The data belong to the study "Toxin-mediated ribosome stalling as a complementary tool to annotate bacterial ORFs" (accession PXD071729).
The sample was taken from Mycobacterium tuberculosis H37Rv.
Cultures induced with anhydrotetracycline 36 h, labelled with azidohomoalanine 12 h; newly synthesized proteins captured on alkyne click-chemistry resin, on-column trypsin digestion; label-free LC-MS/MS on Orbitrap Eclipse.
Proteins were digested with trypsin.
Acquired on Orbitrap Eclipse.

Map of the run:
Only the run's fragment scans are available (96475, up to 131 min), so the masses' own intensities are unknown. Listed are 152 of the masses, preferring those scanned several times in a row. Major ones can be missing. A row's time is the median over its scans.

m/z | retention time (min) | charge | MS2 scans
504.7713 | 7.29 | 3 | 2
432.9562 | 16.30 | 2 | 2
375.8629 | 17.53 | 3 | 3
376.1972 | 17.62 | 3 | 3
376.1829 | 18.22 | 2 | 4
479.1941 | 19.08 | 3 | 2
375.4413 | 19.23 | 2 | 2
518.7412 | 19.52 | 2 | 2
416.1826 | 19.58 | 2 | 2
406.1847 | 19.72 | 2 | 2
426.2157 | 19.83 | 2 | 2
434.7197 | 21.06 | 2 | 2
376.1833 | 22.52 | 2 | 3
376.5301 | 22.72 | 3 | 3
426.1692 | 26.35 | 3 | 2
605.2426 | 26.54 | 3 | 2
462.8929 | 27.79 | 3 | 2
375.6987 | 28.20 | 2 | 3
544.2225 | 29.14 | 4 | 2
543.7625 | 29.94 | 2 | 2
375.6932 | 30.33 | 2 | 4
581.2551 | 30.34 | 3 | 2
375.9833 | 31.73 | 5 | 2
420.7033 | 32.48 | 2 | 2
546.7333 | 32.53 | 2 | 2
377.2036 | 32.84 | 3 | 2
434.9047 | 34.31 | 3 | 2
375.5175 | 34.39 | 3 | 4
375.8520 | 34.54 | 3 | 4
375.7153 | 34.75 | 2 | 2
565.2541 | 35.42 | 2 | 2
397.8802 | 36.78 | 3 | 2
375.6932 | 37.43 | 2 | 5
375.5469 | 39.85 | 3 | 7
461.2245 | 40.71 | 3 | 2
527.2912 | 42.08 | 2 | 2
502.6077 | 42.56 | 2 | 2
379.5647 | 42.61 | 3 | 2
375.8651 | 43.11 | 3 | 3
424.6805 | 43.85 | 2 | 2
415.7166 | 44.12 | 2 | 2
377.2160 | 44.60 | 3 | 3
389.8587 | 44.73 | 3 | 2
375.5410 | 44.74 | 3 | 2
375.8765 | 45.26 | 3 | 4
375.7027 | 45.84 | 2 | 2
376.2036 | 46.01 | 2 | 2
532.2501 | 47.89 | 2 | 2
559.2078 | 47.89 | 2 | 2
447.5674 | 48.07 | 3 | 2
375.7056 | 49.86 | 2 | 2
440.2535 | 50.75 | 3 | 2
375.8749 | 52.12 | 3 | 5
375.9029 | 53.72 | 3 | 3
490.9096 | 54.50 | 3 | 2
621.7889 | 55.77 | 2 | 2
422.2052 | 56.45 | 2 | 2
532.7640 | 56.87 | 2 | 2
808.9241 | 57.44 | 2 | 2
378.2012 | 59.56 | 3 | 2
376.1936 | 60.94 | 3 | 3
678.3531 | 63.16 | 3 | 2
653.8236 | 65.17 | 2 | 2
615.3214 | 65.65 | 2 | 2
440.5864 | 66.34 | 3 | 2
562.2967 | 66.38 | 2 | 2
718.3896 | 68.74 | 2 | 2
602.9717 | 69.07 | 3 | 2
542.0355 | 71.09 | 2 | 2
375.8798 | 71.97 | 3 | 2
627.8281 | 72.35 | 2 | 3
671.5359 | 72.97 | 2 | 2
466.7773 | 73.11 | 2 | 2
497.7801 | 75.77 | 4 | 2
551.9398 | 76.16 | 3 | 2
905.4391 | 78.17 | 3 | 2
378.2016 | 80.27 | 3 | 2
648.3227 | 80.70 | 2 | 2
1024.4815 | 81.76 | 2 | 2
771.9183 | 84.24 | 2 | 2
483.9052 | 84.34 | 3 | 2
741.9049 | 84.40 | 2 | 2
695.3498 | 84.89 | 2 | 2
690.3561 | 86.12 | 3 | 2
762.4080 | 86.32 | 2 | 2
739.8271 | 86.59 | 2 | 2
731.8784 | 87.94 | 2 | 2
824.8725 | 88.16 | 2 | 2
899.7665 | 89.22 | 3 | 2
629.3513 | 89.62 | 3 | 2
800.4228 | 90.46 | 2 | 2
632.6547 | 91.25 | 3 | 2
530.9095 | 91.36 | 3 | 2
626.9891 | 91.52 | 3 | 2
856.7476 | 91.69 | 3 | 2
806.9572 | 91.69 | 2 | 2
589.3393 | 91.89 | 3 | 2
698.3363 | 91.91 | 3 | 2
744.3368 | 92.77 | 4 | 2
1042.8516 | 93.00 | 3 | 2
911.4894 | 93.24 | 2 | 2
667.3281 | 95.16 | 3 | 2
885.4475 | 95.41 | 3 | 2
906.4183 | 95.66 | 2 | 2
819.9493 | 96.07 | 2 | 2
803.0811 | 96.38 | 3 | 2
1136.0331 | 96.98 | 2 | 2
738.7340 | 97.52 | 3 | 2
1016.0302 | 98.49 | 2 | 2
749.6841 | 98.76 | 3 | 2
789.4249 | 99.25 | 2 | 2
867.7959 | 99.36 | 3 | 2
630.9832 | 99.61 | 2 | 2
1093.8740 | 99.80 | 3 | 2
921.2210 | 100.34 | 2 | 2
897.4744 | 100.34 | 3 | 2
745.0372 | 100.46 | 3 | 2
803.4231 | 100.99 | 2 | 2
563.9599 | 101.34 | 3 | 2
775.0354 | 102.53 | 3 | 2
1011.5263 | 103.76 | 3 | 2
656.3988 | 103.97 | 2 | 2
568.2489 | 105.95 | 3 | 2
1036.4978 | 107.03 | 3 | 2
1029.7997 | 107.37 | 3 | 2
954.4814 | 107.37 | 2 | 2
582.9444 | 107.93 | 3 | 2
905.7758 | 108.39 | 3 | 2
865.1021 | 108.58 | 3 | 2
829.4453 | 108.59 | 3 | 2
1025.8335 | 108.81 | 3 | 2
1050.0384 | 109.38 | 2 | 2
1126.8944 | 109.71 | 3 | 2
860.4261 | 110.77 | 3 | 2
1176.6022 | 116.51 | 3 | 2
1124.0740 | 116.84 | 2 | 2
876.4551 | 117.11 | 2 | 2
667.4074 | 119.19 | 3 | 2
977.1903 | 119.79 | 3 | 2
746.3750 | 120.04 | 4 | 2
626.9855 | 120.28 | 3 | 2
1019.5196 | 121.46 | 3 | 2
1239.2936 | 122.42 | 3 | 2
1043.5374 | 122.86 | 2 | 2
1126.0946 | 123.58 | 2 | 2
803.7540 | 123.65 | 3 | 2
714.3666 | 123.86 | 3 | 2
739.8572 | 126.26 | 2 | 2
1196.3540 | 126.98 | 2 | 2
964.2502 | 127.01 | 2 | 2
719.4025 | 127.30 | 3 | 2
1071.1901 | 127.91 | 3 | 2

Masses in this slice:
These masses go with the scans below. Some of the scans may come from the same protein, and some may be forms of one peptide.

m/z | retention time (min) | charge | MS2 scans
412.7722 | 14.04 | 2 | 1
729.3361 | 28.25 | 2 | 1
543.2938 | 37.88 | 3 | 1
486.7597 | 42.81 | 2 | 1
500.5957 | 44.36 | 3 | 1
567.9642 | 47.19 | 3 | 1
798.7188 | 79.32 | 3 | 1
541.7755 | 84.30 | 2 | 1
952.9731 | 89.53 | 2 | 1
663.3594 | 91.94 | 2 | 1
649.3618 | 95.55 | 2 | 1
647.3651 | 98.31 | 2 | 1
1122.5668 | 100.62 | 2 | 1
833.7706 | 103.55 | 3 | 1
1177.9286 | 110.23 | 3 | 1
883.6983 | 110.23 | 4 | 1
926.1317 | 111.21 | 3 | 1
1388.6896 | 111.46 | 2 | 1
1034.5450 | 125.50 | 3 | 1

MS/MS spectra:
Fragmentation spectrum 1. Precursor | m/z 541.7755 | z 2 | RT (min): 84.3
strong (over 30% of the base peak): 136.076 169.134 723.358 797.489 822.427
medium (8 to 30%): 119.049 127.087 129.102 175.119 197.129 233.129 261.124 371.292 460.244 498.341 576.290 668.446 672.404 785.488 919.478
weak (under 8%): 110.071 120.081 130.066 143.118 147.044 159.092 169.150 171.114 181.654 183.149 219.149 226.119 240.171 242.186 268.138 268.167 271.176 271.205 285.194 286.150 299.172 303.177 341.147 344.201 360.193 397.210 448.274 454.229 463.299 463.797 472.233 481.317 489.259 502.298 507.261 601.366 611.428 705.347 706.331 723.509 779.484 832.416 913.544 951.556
Match: YPVFSWQR
Probability: 99%
Fragment annotation:
| m/z | ion |
|---|---|
| 723.358 | y5 |
| 822.427 | y6 |
| 169.134 | internal PV-CO |
| 136.076 | immonium Y |
| 576.290 | y4 |
| 919.478 | y7 |
| 460.244 | y7 2+ |
| 197.129 | internal PV |
| 233.129 | a2 |
| 175.119 | y1 |
| 261.124 | b2 |
| 120.081 | immonium F |
| 489.259 | y3 |
| 360.193 | b3 |
| 286.150 | y2-NH3 |
| 705.347 | y5-H2O |
| 706.331 | y5-NH3 |
| 472.233 | y3-NH3 |
| 507.261 | b4 |
| 159.092 | immonium W |
| 303.177 | y2 |
Probably mixed in: AVQLAVLVDR, 2+, precursor 542.33. Ions: b2 171.114, b3 299.172, y4 502.298, y5 601.366, y6 672.404, y7 785.488, y8 913.544

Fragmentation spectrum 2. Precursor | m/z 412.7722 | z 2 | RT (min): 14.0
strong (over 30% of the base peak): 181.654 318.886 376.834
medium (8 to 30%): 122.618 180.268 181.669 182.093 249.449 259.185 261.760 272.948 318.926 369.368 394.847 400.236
Match: LVVIPQR
Probability: 30%
Lower-ranked matches: anything else (70%)
Fragment annotation:
| m/z | ion |
|---|---|
| 400.236 | y3 |

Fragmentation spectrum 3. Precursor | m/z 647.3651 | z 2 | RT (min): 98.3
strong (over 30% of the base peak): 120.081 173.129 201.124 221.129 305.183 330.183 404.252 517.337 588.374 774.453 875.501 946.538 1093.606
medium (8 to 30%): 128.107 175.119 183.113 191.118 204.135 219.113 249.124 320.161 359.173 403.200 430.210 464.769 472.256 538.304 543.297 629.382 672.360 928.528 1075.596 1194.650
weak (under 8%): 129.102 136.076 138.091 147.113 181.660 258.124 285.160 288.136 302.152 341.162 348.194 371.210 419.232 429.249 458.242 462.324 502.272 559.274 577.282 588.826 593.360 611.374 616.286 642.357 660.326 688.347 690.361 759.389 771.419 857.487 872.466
Match: VTFATWAIVTGK
Probability: 99%
Fragment annotation:
| m/z | ion |
|---|---|
| 875.501 | y8 |
| 946.538 | y9 |
| 1093.606 | y10 |
| 120.081 | immonium F |
| 774.453 | y7 |
| 588.374 | y6 |
| 173.129 | a2 |
| 330.183 | b3-H2O |
| 404.252 | y4 |
| 305.183 | y3 |
| 201.124 | b2 |
| 517.337 | y5 |
| 221.129 | internal TF-CO |
| 320.161 | internal TFA |
| 1194.650 | y11 |
| 183.113 | b2-H2O |
| 249.124 | internal TF |
| 191.118 | internal FA-CO |
| 204.135 | y2 |
| 928.528 | y9-H2O |
| 219.113 | internal FA |
| 359.173 | internal ATW |
| 538.304 | y10-H2O 2+ |
| 430.210 | internal ATWA |
| 464.769 | y9-H2O 2+ |
| 1075.596 | y10-H2O |
| 472.256 | internal TWAI |
| 288.136 | internal TW |
| 872.466 | b8-H2O |
| 147.113 | y1 |
| 348.194 | b3 |
| 129.102 | y1-H2O |
| 371.210 | internal WAI |
| 429.249 | y8-H2O 2+ |
| 302.152 | internal TFA-H2O |
| 258.124 | internal WA |
| 588.826 | y11-H2O 2+ |
| 688.347 | b6-H2O |
| 502.272 | b5-H2O |
| 341.162 | internal ATW-H2O |
| 857.487 | y8-H2O |
| 419.232 | b4 |
| 759.389 | b7-H2O |

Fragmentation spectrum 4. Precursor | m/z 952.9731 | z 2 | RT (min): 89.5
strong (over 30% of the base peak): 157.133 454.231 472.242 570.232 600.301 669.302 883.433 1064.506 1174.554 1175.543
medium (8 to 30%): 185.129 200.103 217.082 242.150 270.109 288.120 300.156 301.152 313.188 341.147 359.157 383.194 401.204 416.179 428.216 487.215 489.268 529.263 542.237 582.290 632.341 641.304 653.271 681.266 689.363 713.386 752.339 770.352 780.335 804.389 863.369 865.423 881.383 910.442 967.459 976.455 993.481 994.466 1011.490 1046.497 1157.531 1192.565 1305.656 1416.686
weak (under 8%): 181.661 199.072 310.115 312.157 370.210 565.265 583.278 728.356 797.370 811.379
Match: AIDTAQIQPYDGHVTLY
Probability: 99%
Fragment annotation:
| m/z | ion |
|---|---|
| 1064.506 | y9 |
| 1175.543 | y10-NH3 |
| 669.302 | internal PYDGHV |
| 600.301 | b6 |
| 570.232 | internal PYDGH |
| 157.133 | a2 |
| 1174.554 | y10-H2O |
| 472.242 | b5 |
| 454.231 | b5-H2O |
| 401.204 | b4 |
| 270.109 | internal DTA-H2O |
| 416.179 | internal DTAQ |
| 713.386 | b7 |
| 300.156 | b3 |
| 383.194 | b4-H2O |
| 217.082 | internal DT |
| 1305.656 | y11 |
| 185.129 | b2 |
| 582.290 | b6-H2O |
| 200.103 | internal AQ |
| 301.152 | internal TAQ |
| 1046.497 | y9-H2O |
| 689.363 | y6 |
| 313.188 | internal AQI |
| 632.341 | y5 |
| 804.389 | y7 |
| 1416.686 | y12-NH3 |
| 288.120 | internal DTA |
| 242.150 | internal QI |
| 967.459 | y8 |
| 1192.565 | y10 |
| 583.278 | b6-NH3 |
| 199.072 | internal DT-H2O |
| 310.115 | internal DGH |
| 370.210 | internal QIQ |

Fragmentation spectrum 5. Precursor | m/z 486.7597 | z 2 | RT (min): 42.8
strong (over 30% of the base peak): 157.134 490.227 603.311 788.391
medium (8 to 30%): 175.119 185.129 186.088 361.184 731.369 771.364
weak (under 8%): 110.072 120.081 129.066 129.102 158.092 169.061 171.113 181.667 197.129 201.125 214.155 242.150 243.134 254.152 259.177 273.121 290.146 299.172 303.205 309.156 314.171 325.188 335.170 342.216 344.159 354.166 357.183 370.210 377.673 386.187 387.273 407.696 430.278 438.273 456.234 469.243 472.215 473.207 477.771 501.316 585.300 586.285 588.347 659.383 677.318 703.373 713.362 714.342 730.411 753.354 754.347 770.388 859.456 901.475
Match: ALGQIEADR
Probability: 99%
Fragment annotation:
| m/z | ion |
|---|---|
| 788.391 | y7 |
| 157.134 | a2 |
| 603.311 | y5 |
| 490.227 | y4 |
| 175.119 | y1 |
| 185.129 | b2 |
| 361.184 | y3 |
| 731.369 | y6 |
| 771.364 | y7-NH3 |
| 186.088 | internal GQ |
| 357.183 | y6-H2O 2+ |
| 299.172 | internal LGQ |
| 714.342 | y6-NH3 |
| 472.215 | y4-H2O |
| 242.150 | b3 |
| 370.210 | b4 |
| 158.092 | y1-NH3 |
| 901.475 | y8 |
| 290.146 | y2 |
| 171.113 | internal LG |
| 344.159 | y3-NH3 |
| 273.121 | y2-NH3 |
| 585.300 | y5-H2O |
| 713.362 | y6-H2O |
| 342.216 | a4 |
| 586.285 | y5-NH3 |
| 386.187 | y7-NH3 2+ |
| 314.171 | internal IEA |
| 243.134 | internal IE |
| 214.155 | a3 |

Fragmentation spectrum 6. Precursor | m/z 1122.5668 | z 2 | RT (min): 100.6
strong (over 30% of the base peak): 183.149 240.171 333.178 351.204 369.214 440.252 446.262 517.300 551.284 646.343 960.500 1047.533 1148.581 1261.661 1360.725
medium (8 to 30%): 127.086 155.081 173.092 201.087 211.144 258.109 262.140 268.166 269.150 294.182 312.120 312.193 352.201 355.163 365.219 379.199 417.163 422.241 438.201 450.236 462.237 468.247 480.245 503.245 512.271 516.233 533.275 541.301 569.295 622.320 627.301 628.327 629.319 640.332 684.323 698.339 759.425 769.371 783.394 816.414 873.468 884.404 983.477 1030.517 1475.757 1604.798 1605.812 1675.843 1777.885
Match: AEGPITAEDVLTSSNIEALADK
Probability: 99%
Fragment annotation:
| m/z | ion |
|---|---|
| 1148.581 | y11 |
| 1261.661 | y12 |
| 1047.533 | y10 |
| 517.300 | y5 |
| 183.149 | internal PI-CO |
| 440.252 | a5 |
| 646.343 | y6 |
| 333.178 | y3 |
| 960.500 | y9 |
| 446.262 | y4 |
| 369.214 | internal GPIT |
| 551.284 | b6-H2O |
| 1360.725 | y13 |
| 1475.757 | y14 |
| 569.295 | b6 |
| 268.166 | internal GPI |
| 468.247 | b5 |
| 262.140 | y2 |
| 155.081 | internal GP |
| 294.182 | internal PIT-H2O |
| 873.468 | y8 |
| 627.301 | internal PITAED |
| 312.193 | internal PIT |
| 640.332 | b7 |
| 759.425 | y7 |
| 1605.812 | y15 13C |
| 622.320 | b7-H2O |
| 258.109 | b3 |
| 127.086 | internal GP-CO |
| 1675.843 | y16 |
| 769.371 | b8 |
| 983.477 | b10 |
| 355.163 | b4 |
| 541.301 | a6 |
| 884.404 | b9 |
| 1604.798 | y15 |
| 628.327 | y6-H2O |
| 417.163 | internal TAED |
| 201.087 | b2 |
| 629.319 | y6-NH3 |
| 211.144 | internal PI |
| 173.092 | a2 |
| 450.236 | b5-H2O |
| 512.271 | internal PITAE |
| 1030.517 | y10-NH3 |

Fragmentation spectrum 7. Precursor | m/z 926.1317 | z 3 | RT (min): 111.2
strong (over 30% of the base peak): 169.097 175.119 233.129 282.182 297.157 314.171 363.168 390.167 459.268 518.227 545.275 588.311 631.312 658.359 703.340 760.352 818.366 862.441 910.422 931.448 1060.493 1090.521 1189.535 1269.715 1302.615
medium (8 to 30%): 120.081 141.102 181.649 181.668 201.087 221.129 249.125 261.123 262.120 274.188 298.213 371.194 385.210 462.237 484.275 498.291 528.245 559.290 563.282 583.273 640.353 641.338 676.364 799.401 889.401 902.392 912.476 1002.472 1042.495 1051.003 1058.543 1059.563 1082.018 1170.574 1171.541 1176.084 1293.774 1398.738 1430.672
Match: TFNVTIPAIPYEQLEELDDEGQVR
Probability: 99%
Fragment annotation:
| m/z | ion |
|---|---|
| 1060.493 | y9 |
| 1189.535 | y10 |
| 818.366 | y7 |
| 910.422 | y15 2+ |
| 931.448 | y8 |
| 658.359 | b6-H2O |
| 169.097 | internal PA |
| 703.340 | y6 |
| 363.168 | b3 |
| 518.227 | internal PYEQ |
| 545.275 | b5-H2O |
| 1302.615 | y11 |
| 459.268 | y4 |
| 588.311 | y5 |
| 631.312 | internal PYEQL |
| 390.167 | internal PYE |
| 175.119 | y1 |
| 282.182 | internal IPA |
| 233.129 | internal PY-CO |
| 760.352 | internal PYEQLE |
| 676.364 | b6 |
| 462.237 | b4 |
| 1042.495 | y9-H2O |
| 261.123 | internal PY |
| 1051.003 | y18 2+ |
| 221.129 | a2 |
| 141.102 | internal PA-CO |
| 1430.672 | y12 |
| 1171.541 | y10-H2O |
| 262.120 | internal FN |
| 249.125 | b2 |
| 563.282 | b5 |
| 274.188 | y2 |
| 371.194 | internal EQL |
| 120.081 | immonium F |
| 1002.472 | y17 2+ |

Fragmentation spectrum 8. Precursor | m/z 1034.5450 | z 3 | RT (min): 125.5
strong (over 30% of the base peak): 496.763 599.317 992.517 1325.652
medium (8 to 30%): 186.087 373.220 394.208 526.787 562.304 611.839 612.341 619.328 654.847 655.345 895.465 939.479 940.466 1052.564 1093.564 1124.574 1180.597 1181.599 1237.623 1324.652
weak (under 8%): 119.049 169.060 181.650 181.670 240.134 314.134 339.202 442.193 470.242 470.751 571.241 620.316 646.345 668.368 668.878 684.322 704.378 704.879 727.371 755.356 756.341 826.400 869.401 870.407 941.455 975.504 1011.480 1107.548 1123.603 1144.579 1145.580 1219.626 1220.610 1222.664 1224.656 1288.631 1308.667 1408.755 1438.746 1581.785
Match: GQPTDQELAALIAVLGSISGSTPPAQPEPTR
Probability: 99%
Fragment annotation:
| m/z | ion |
|---|---|
| 992.517 | y9 |
| 496.763 | y9 2+ |
| 1325.652 | y13 13C |
| 599.317 | y5 |
| 1324.652 | y13 |
| 373.220 | y3 |
| 1093.564 | y10 |
| 1181.599 | y11 13C |
| 895.465 | y8 |
| 1180.597 | y11 |
| 186.087 | b2 |
| 394.208 | internal PPAQ |
| 1011.480 | b10 |
| 727.371 | y6 |
| 1308.667 | b13 |
| 169.060 | b2-NH3 |
| 571.241 | internal PTDQE |
| 684.322 | internal PTDQEL |
| 1220.610 | b12-NH3 |
| 1581.785 | y16 |
| 442.193 | internal QPTD |
| 1219.626 | b12-H2O |
| 314.134 | internal PTD |
| 869.401 | b8 |

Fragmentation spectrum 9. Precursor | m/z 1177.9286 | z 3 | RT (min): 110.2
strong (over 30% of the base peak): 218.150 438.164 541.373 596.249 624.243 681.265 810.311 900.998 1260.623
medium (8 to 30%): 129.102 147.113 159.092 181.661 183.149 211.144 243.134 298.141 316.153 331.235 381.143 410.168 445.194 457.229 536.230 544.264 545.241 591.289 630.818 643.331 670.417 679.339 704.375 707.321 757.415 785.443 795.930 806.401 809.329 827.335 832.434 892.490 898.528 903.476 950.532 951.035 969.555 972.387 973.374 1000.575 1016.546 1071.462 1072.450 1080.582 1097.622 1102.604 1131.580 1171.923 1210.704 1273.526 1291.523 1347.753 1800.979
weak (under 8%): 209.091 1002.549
Match: QPDGGWGEYVSDLEVVPIGGEHIQAIDEPIIAK
Probability: 99%
Fragment annotation:
| m/z | ion |
|---|---|
| 900.998 | y17 2+ |
| 438.164 | b5-NH3 |
| 624.243 | b6-NH3 |
| 681.265 | b7-NH3 |
| 810.311 | b8-NH3 |
| 541.373 | y5 |
| 218.150 | y2 |
| 331.235 | y3 |
| 951.035 | y18 2+ 13C |
| 591.289 | internal PIGGEH |
| 1097.622 | y10 |
| 1273.526 | b12-H2O |
| 973.374 | b9-NH3 |
| 381.143 | b4-NH3 |
| 183.149 | internal PI-CO |
| 1210.704 | y11 |
| 972.387 | b9-H2O |
| 950.532 | y18 2+ |
| 445.194 | internal SDLE |
| 969.555 | y9 |
| 795.930 | y15 2+ |
| 211.144 | internal PI |
| 1072.450 | b10-NH3 |
| 809.329 | b8-H2O |
| 1071.462 | b10-H2O |
| 670.417 | y6 |
| 1800.979 | y17 |
| 1171.923 | parent-H2O 3+ |
| 243.134 | internal LE |
| 1291.523 | b12 |
| 785.443 | y7 |
| 159.092 | immonium W |
| 129.102 | y1-H2O |
| 892.490 | y17-NH3 2+ |
| 147.113 | y1 |
| 827.335 | b8 |
| 898.528 | y8 |
| 298.141 | internal SDL-H2O |
| 316.153 | internal SDL |
| 457.229 | internal DLEV |
| 1347.753 | y12 |
| 209.091 | b2-NH3 |

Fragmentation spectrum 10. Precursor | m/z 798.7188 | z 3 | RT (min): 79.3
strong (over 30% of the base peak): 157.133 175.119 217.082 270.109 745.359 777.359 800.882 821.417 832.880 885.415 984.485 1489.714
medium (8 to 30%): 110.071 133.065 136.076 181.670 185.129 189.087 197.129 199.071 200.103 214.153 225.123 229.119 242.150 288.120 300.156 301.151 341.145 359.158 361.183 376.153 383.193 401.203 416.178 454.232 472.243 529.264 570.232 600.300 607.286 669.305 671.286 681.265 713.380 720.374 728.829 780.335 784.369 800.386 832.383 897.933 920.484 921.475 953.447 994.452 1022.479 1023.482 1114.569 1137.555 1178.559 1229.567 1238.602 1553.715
Against scan 4, the neutral mass is about 489.20 Da heavier. Recurring here: scan 4's b2, b3, b4, b5, b6 and b7. Shifted by that mass: scan 4's y6 to 1178.559 (y10 here), y9 to 1553.715 (y13 here).
Match: AIDTAQIQPYDGHVTLYM[Oxidation]ADR
Probability: 99%
Fragment annotation:
| m/z | ion |
|---|---|
| 157.133 | a2 |
| 777.359 | y13 2+ |
| 832.880 | y14-NH3 2+ |
| 745.359 | y13-CH4SO 2+ |
| 885.415 | y7 |
| 270.109 | internal DTA-H2O |
| 821.417 | y7-CH4SO |
| 217.082 | internal DT |
| 1489.714 | y13-CH4SO |
| 984.485 | y8 |
| 175.119 | y1 |
| 300.156 | b3 |
| 832.383 | y14-H2O 2+ |
| 416.178 | internal DTAQ |
| 1178.559 | y10 |
| 953.447 | y16-NH3 2+ |
| 920.484 | b9-H2O |
| 185.129 | b2 |
| 200.103 | internal AQ |
| 1553.715 | y13 |
| 1114.569 | y10-CH4SO |
| 401.203 | b4 |
| 669.305 | internal PYDGHV |
| 242.150 | internal QI |
| 607.286 | y5-CH4SO |
| 472.243 | b5 |
| 671.286 | y5 |
| 921.475 | b9-NH3 |
| 570.232 | internal PYDGH |
| 383.193 | b4-H2O |
| 199.071 | internal DT-H2O |
| 720.374 | y6-CH4SO |
| 301.151 | internal TAQ |
| 454.232 | b5-H2O |
| 288.120 | internal DTA |
| 784.369 | y6 |
| 600.300 | b6 |
| 376.153 | internal PYD |
| 189.087 | internal DT-CO |
| 136.076 | immonium Y |
| 229.119 | internal ID |
| 361.183 | y3 |
| 713.380 | b7 |
| 214.153 | internal QI-CO |
| 110.071 | immonium H |
| 728.829 | y12 2+ |
| 897.933 | y15 2+ |

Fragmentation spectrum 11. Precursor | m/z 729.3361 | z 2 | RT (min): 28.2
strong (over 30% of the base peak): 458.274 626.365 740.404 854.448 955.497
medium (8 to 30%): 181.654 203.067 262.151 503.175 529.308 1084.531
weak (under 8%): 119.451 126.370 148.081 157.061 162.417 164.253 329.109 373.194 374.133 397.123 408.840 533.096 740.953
Match: SDGNETNNPAPVSR
Probability: 99%
Fragment annotation:
| m/z | ion |
|---|---|
| 626.365 | y6 |
| 458.274 | y4 |
| 854.448 | y8 |
| 955.497 | y9 |
| 740.404 | y7 |
| 1084.531 | y10 |
| 529.308 | y5 |
| 262.151 | y2 |
| 203.067 | b2 |
| 503.175 | b5 |
| 374.133 | b4 |

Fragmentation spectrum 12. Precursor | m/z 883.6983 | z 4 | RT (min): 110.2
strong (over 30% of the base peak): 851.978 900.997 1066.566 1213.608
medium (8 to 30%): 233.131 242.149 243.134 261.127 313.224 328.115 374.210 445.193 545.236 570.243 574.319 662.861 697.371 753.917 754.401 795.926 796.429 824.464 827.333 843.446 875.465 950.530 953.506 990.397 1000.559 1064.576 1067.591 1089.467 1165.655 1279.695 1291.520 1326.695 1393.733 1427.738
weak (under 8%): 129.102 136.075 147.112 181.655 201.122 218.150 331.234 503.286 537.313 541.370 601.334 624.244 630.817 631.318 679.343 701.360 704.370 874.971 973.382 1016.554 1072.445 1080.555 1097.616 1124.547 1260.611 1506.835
The same neutral mass as scan 9, at another charge and at about the same time. The peaks in common include that scan's y1, y2, y3, y5, y10, y15 2+, y17 2+ and y18 2+.
Match: QPDGGWGEYVSDLEVVPIGGEHIQAIDEPIIAK
Probability: 90%
Fragment annotation:
| m/z | ion |
|---|---|
| 900.997 | y17 2+ |
| 950.530 | y18 2+ |
| 1291.520 | b12 |
| 990.397 | b9 |
| 1089.467 | b10 |
| 827.333 | b8 |
| 796.429 | y15 2+ 13C |
| 795.926 | y15 2+ |
| 313.224 | y3-H2O |
| 445.193 | internal SDLE |
| 1064.576 | y20 2+ |
| 136.075 | immonium Y |
| 147.112 | y1 |
| 624.244 | b6-NH3 |
| 129.102 | y1-H2O |
| 331.234 | y3 |
| 541.370 | y5 |
| 201.122 | y2-NH3 |
| 1097.616 | y10 |
| 218.150 | y2 |
| 1072.445 | b10-NH3 |
Probably mixed in: M[Oxidation]LLNNVLEHLAENLK, 2+, precursor 883.98. Ions: b2 261.127, b3 374.210, y4 503.286, y5 574.319, b6 701.360, y7 824.464, y8 953.506, b9 1080.555, y10 1165.655, y11 1279.695, y13 1506.835

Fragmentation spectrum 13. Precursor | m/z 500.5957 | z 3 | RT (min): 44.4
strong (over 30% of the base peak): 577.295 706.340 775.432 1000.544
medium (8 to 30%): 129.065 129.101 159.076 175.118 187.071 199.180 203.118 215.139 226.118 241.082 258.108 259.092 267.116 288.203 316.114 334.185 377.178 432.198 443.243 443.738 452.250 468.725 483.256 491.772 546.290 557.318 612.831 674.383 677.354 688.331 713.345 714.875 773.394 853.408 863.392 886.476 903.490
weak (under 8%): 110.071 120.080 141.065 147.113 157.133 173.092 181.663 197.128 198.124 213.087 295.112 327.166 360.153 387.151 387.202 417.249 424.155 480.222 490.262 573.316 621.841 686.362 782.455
Match: AGEEIPQTKEEIR
Probability: 99%
Fragment annotation:
| m/z | ion |
|---|---|
| 1000.544 | y8 |
| 775.432 | y6 |
| 288.203 | y2 |
| 316.114 | internal GEE |
| 187.071 | internal GE |
| 175.118 | y1 |
| 226.118 | internal PQ |
| 443.738 | y7-NH3 2+ |
| 557.318 | y9 2+ |
| 903.490 | y7 |
| 491.772 | y8-H2O 2+ |
| 259.092 | internal EE |
| 129.065 | b2 |
| 546.290 | y4 |
| 159.076 | internal GE-CO |
| 674.383 | y5 |
| 443.243 | y7-H2O 2+ |
| 886.476 | y7-NH3 |
| 452.250 | y7 2+ |
| 714.875 | y12 2+ |
| 258.108 | b3 |
| 612.831 | y10-H2O 2+ |
| 713.345 | internal PQTKEE |
| 241.082 | internal EE-H2O |
| 677.354 | y11-H2O 2+ |
| 387.151 | b4 |
| 686.362 | y11 2+ |
| 327.166 | internal PQT |
| 198.124 | internal PQ-CO |
| 621.841 | y10 2+ |
| 417.249 | y3 |
Probably mixed in: M[Oxidation]FESLSDR, 2+, precursor 500.72. Ions: b2 295.112, y3 377.178, b3 424.155, y4 490.262, y5 577.295, y6 706.340, y7 853.408

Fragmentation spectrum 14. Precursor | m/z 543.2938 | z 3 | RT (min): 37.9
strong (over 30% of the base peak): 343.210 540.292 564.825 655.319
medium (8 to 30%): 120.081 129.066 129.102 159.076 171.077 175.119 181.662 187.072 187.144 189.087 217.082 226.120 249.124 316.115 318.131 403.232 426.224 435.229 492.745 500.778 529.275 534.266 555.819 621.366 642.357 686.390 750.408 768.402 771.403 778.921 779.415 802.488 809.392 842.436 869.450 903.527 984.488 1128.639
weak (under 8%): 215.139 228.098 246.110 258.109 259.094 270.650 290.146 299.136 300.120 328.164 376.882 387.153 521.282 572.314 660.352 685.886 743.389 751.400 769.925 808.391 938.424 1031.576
Relative to scan 13, the neutral mass is about 128.09 Da heavier. Shared peaks include that scan's b2, b3 and b4. Shifted by that mass, divided by the ion's charge: that scan's y6 to 903.527 (y7 here), y7 to 1031.576 (y8 here), y8 to 1128.639 (y9 here), y9 2+ to 621.366 (y10 2+ here), y10 2+ to 685.886 (y11 2+ here).
Match: AGEEIPQTKEEIRK
Probability: 99%
Fragment annotation:
| m/z | ion |
|---|---|
| 564.825 | y9 2+ |
| 1128.639 | y9 |
| 621.366 | y10 2+ |
| 903.527 | y7 |
| 316.115 | internal GEE |
| 555.819 | y9-H2O 2+ |
| 129.066 | b2 |
| 129.102 | y1-H2O |
| 778.921 | y13 2+ |
| 686.390 | y11 2+ 13C |
| 750.408 | y12 2+ |
| 685.886 | y11 2+ |
| 1031.576 | y8 |
| 808.391 | b8-H2O |
| 387.153 | b4 |
| 258.109 | b3 |
Probably mixed in: TDTLDHIDR, 2+, precursor 543.27. Ions: y1 175.119, b2 217.082, y2 290.146, b3 318.131, y3 403.232, y4 540.292, y5 655.319, y6 768.402, y7 869.450

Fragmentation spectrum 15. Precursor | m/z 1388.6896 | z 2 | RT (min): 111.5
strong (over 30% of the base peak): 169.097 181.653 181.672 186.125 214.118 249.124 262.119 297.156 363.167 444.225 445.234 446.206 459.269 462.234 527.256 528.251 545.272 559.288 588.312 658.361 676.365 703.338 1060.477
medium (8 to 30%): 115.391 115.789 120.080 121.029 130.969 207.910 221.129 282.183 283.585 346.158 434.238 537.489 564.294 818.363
Same neutral mass as scan 7, at another charge and at about the same time. Recurring here: that scan's b3, b4, b6, y4, y5, y6, y7 and y9.
Match: TFNVTIPAIPYEQLEELDDEGQVR
Probability: 90%
Fragment annotation:
| m/z | ion |
|---|---|
| 363.167 | b3 |
| 545.272 | b5-H2O |
| 658.361 | b6-H2O |
| 588.312 | y5 |
| 703.338 | y6 |
| 459.269 | y4 |
| 262.119 | internal FN |
| 462.234 | b4 |
| 249.124 | b2 |
| 186.125 | internal NV-CO |
| 214.118 | internal NV |
| 169.097 | internal PA |
| 444.225 | b4-H2O |
| 1060.477 | y9 |
| 676.365 | b6 |
| 818.363 | y7 |
| 282.183 | internal IPA |
| 221.129 | a2 |
| 434.238 | a4 |
| 120.080 | immonium F |

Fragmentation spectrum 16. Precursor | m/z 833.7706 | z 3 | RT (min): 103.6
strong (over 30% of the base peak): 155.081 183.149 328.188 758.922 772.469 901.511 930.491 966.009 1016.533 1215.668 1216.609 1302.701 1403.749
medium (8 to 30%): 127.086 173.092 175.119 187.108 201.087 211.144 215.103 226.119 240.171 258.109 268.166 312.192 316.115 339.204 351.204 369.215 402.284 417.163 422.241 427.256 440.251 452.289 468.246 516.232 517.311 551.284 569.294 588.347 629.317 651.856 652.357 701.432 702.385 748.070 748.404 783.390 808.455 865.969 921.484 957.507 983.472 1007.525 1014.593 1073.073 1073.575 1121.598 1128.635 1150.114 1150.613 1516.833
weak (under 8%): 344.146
Compared with scan 6, this peptide measures about 255.17 Da heavier. Recurring here: scan 6's b2, b3, b5, b6 and b10. Moved by the same mass: that scan's y2 to 517.311 (y4 here), y3 to 588.347 (y5 here), y4 to 701.432 (y6 here), y5 to 772.469 (y7 here), y6 to 901.511 (y8 here).
Match: AEGPITAEDVLTSSNIEALADKVR
Probability: 99%
Fragment annotation:
| m/z | ion |
|---|---|
| 1016.533 | y19 2+ |
| 901.511 | y8 |
| 966.009 | y18 2+ |
| 772.469 | y7 |
| 1302.701 | y12 |
| 930.491 | y17 2+ |
| 328.188 | internal DVL |
| 1403.749 | y13 |
| 758.922 | y14 2+ |
| 183.149 | internal PI-CO |
| 155.081 | internal GP |
| 1215.668 | y11 |
| 702.385 | y13 2+ |
| 427.256 | internal IEAL |
| 588.347 | y5 |
| 173.092 | a2 |
| 865.969 | y16 2+ |
| 1150.613 | y22 2+ 13C |
| 701.432 | y6 |
| 1014.593 | y9 |
| 440.251 | a5 |
| 1128.635 | y10 |
| 402.284 | y3 |
| 127.086 | internal GP-CO |
| 748.404 | y21 3+ 13C |
| 1073.575 | y20 2+ 13C |
| 201.087 | b2 |
| 369.215 | internal GPIT |
| 808.455 | y15 2+ |
| 1150.114 | y22 2+ |
| 517.311 | y4 |
| 215.103 | internal DV |
| 258.109 | b3 |
| 268.166 | internal GPI |
| 417.163 | internal TAED |
| 175.119 | y1 |
| 569.294 | b6 |
| 1073.073 | y20 2+ |
| 1516.833 | y14 |
| 551.284 | b6-H2O |
| 921.484 | y17-H2O 2+ |
| 187.108 | internal DV-CO |
| 652.357 | y12 2+ 13C |
| 316.115 | internal AED |
| 651.856 | y12 2+ |
| 468.246 | b5 |
| 211.144 | internal PI |
| 1007.525 | y19-H2O 2+ |
| 983.472 | b10 |
| 312.192 | internal PIT |
| 748.070 | y21 3+ |
| 1121.598 | y21 2+ |
| 344.146 | internal EDV |

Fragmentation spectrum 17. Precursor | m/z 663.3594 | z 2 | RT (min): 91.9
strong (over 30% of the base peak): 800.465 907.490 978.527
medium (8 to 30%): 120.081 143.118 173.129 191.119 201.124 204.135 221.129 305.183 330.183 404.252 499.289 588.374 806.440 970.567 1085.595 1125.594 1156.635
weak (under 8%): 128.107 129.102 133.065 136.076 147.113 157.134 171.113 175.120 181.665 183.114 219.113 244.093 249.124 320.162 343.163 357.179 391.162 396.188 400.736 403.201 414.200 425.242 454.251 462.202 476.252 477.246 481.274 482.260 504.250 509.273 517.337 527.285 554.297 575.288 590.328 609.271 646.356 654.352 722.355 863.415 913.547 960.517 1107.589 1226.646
Compared with scan 3, the neutral mass is about 31.99 Da heavier. Shared peaks include that scan's b2, y1, y2, y3, y4, y5 and y6. Shifted by that mass: scan 3's y7 to 806.440, y8 to 907.490, y9 to 978.527, y10 to 1125.594, y11 to 1226.646.
Match: VTFATW[Dioxidation]AIVTGK
Probability: 90%
Fragment annotation:
| m/z | ion |
|---|---|
| 978.527 | y9 |
| 907.490 | y8 |
| 120.081 | immonium F |
| 1125.594 | y10 |
| 305.183 | y3 |
| 173.129 | a2 |
| 404.252 | y4 |
| 330.183 | b3-H2O |
| 201.124 | b2 |
| 221.129 | internal TF-CO |
| 806.440 | y7 |
| 191.119 | internal FA-CO |
| 588.374 | y6 |
| 204.135 | y2 |
| 183.114 | b2-H2O |
| 517.337 | y5 |
| 554.297 | y10-H2O 2+ |
| 1226.646 | y11 |
| 391.162 | internal ATW[Dioxidation] |
| 249.124 | internal TF |
| 219.113 | internal FA |
| 960.517 | y9-H2O |
| 403.201 | internal W[Dioxidation]AI |
| 454.251 | y8 2+ |
| 504.250 | internal TW[Dioxidation]AI |
| 462.202 | internal ATW[Dioxidation]A |
| 320.162 | internal TFA |
| 147.113 | y1 |
| 129.102 | y1-H2O |
| 654.352 | parent-H2O 2+ |
| 1107.589 | y10-H2O |

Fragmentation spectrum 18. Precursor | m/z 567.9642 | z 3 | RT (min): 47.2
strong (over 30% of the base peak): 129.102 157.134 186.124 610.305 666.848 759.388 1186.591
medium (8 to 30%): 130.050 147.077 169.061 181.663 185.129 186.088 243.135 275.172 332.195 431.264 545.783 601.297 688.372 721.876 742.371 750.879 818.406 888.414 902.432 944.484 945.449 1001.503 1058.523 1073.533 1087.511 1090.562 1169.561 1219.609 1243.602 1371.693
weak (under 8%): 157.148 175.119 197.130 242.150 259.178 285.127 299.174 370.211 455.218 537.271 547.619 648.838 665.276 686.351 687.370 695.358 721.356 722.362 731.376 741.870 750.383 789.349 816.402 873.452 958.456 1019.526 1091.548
Compared with scan 5, this peptide measures about 729.37 Da heavier. Recurring here: that scan's b2, b3 and b4. Shifted by that mass: that scan's y2 to 1019.526 (y9 here), y3 to 1090.562 (y10 here), y4 to 1219.609 (y11 here).
Match: ALGQIEADRTSEVGKQ
Probability: 99%
Fragment annotation:
| m/z | ion |
|---|---|
| 157.134 | a2 |
| 759.388 | y14 2+ |
| 186.124 | internal GK |
| 666.848 | y12 2+ |
| 610.305 | y11 2+ |
| 185.129 | b2 |
| 147.077 | y1 |
| 186.088 | internal GQ |
| 1073.533 | y10-NH3 |
| 332.195 | y3 |
| 750.879 | y14-NH3 2+ |
| 130.050 | y1-NH3 |
| 545.783 | y10 2+ |
| 1001.503 | y9-H2O |
| 1219.609 | y11 |
| 275.172 | y2 |
| 1090.562 | y10 |
| 431.264 | y4 |
| 721.876 | y13-H2O 2+ |
| 601.297 | y11-H2O 2+ |
| 243.135 | internal IE |
| 299.174 | internal LGQ |
| 750.383 | y14-H2O 2+ |
| 370.211 | b4 |
| 722.362 | y13-NH3 2+ |
| 731.376 | y7-NH3 |
| 242.150 | b3 |
| 1019.526 | y9 |
| 537.271 | y10-NH3 2+ |

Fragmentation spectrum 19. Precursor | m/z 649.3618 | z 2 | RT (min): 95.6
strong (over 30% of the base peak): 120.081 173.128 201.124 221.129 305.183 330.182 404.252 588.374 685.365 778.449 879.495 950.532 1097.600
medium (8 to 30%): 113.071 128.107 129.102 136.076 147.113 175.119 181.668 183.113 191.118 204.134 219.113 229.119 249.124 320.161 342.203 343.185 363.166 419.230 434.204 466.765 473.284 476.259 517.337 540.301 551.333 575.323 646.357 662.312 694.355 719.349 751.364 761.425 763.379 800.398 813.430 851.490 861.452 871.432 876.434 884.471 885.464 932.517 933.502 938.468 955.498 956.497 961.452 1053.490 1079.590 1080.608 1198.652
Against scan 3, this peptide measures about 3.99 Da heavier. Recurring here: scan 3's b2, b4, y1, y2, y3, y4, y5 and y6. Moved by the same mass: that scan's y7 to 778.449, y8 to 879.495, y9 to 950.532, y10 to 1097.600, y11 to 1198.652.
Match: VTFATW[Trp->Kynurenin]AIVTGK
Probability: 90%
Fragment annotation:
| m/z | ion |
|---|---|
| 120.081 | immonium F |
| 879.495 | y8 |
| 1097.600 | y10 |
| 950.532 | y9 |
| 201.124 | b2 |
| 173.128 | a2 |
| 778.449 | y7 |
| 404.252 | y4 |
| 330.182 | b3-H2O |
| 305.183 | y3 |
| 588.374 | y6 |
| 221.129 | internal TF-CO |
| 517.337 | y5 |
| 191.118 | internal FA-CO |
| 320.161 | internal TFA |
| 204.134 | y2 |
| 183.113 | b2-H2O |
| 1198.652 | y11 |
| 932.517 | y9-H2O |
| 219.113 | internal FA |
| 249.124 | internal TF |
| 540.301 | y10-H2O 2+ |
| 129.102 | y1-H2O |
| 1079.590 | y10-H2O |
| 761.425 | y7-NH3 |
| 466.765 | y9-H2O 2+ |
| 363.166 | internal ATW[Trp->Kynurenin] |
| 763.379 | b7-H2O |
| 933.502 | y9-NH3 |
| 434.204 | internal ATW[Trp->Kynurenin]A |
| 419.230 | b4 |
| 147.113 | y1 |

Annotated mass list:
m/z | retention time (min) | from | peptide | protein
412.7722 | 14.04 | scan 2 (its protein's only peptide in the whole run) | LVVIPQR (only a guess) | DUF21 domain-containing protein (A0ABD4Q4V9), if the peptide is right (rests on one peptide)
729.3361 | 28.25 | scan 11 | SDGNETNNPAPVSR | accE5
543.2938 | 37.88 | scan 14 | AGEEIPQTKEEIRK | pks13
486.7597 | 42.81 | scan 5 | ALGQIEADR | pks13
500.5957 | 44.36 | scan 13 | AGEEIPQTKEEIR | pks13
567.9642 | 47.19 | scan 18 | ALGQIEADRTSEVGKQ | pks13
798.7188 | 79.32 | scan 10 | AIDTAQIQPYDGHVTLYM[Oxidation]ADR | pks13
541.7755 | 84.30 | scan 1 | YPVFSWQR | accE5
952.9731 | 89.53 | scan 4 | AIDTAQIQPYDGHVTLY | pks13
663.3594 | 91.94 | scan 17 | VTFATW[Dioxidation]AIVTGK | pks13
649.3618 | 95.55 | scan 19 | VTFATW[Trp->Kynurenin]AIVTGK | pks13
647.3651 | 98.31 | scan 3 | VTFATWAIVTGK | pks13
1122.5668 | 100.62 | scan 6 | AEGPITAEDVLTSSNIEALADK | pks13
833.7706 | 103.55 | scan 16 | AEGPITAEDVLTSSNIEALADKVR | pks13
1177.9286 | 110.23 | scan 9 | QPDGGWGEYVSDLEVVPIGGEHIQAIDEPIIAK | pks13
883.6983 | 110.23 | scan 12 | QPDGGWGEYVSDLEVVPIGGEHIQAIDEPIIAK | pks13
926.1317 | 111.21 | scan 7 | TFNVTIPAIPYEQLEELDDEGQVR | pks13
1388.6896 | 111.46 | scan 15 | TFNVTIPAIPYEQLEELDDEGQVR | pks13
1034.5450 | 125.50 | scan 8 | GQPTDQELAALIAVLGSISGSTPPAQPEPTR | accE5

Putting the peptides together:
- Scans 1, 8 and 11: 3 peptides of Biotin-dependent acetyl-/propionyl-coenzyme A carboxylase epsilon subunit (accE5, P96886). These scans cover residues 49-62, 119-149 and 159-166 of its 177 residues.
- Scans 3, 4, 5, 6, 7, 9, 10, 12, 13, 14, 15, 16, 17, 18 and 19: 11 peptides of Polyketide synthase Pks13 (pks13, I6X8D2). These scans cover residues 1382-1393, 1421-1444, 1564-1577, 1589-1612, 1642-1662, 1678-1710 and 1718-1733 of its 1733 residues.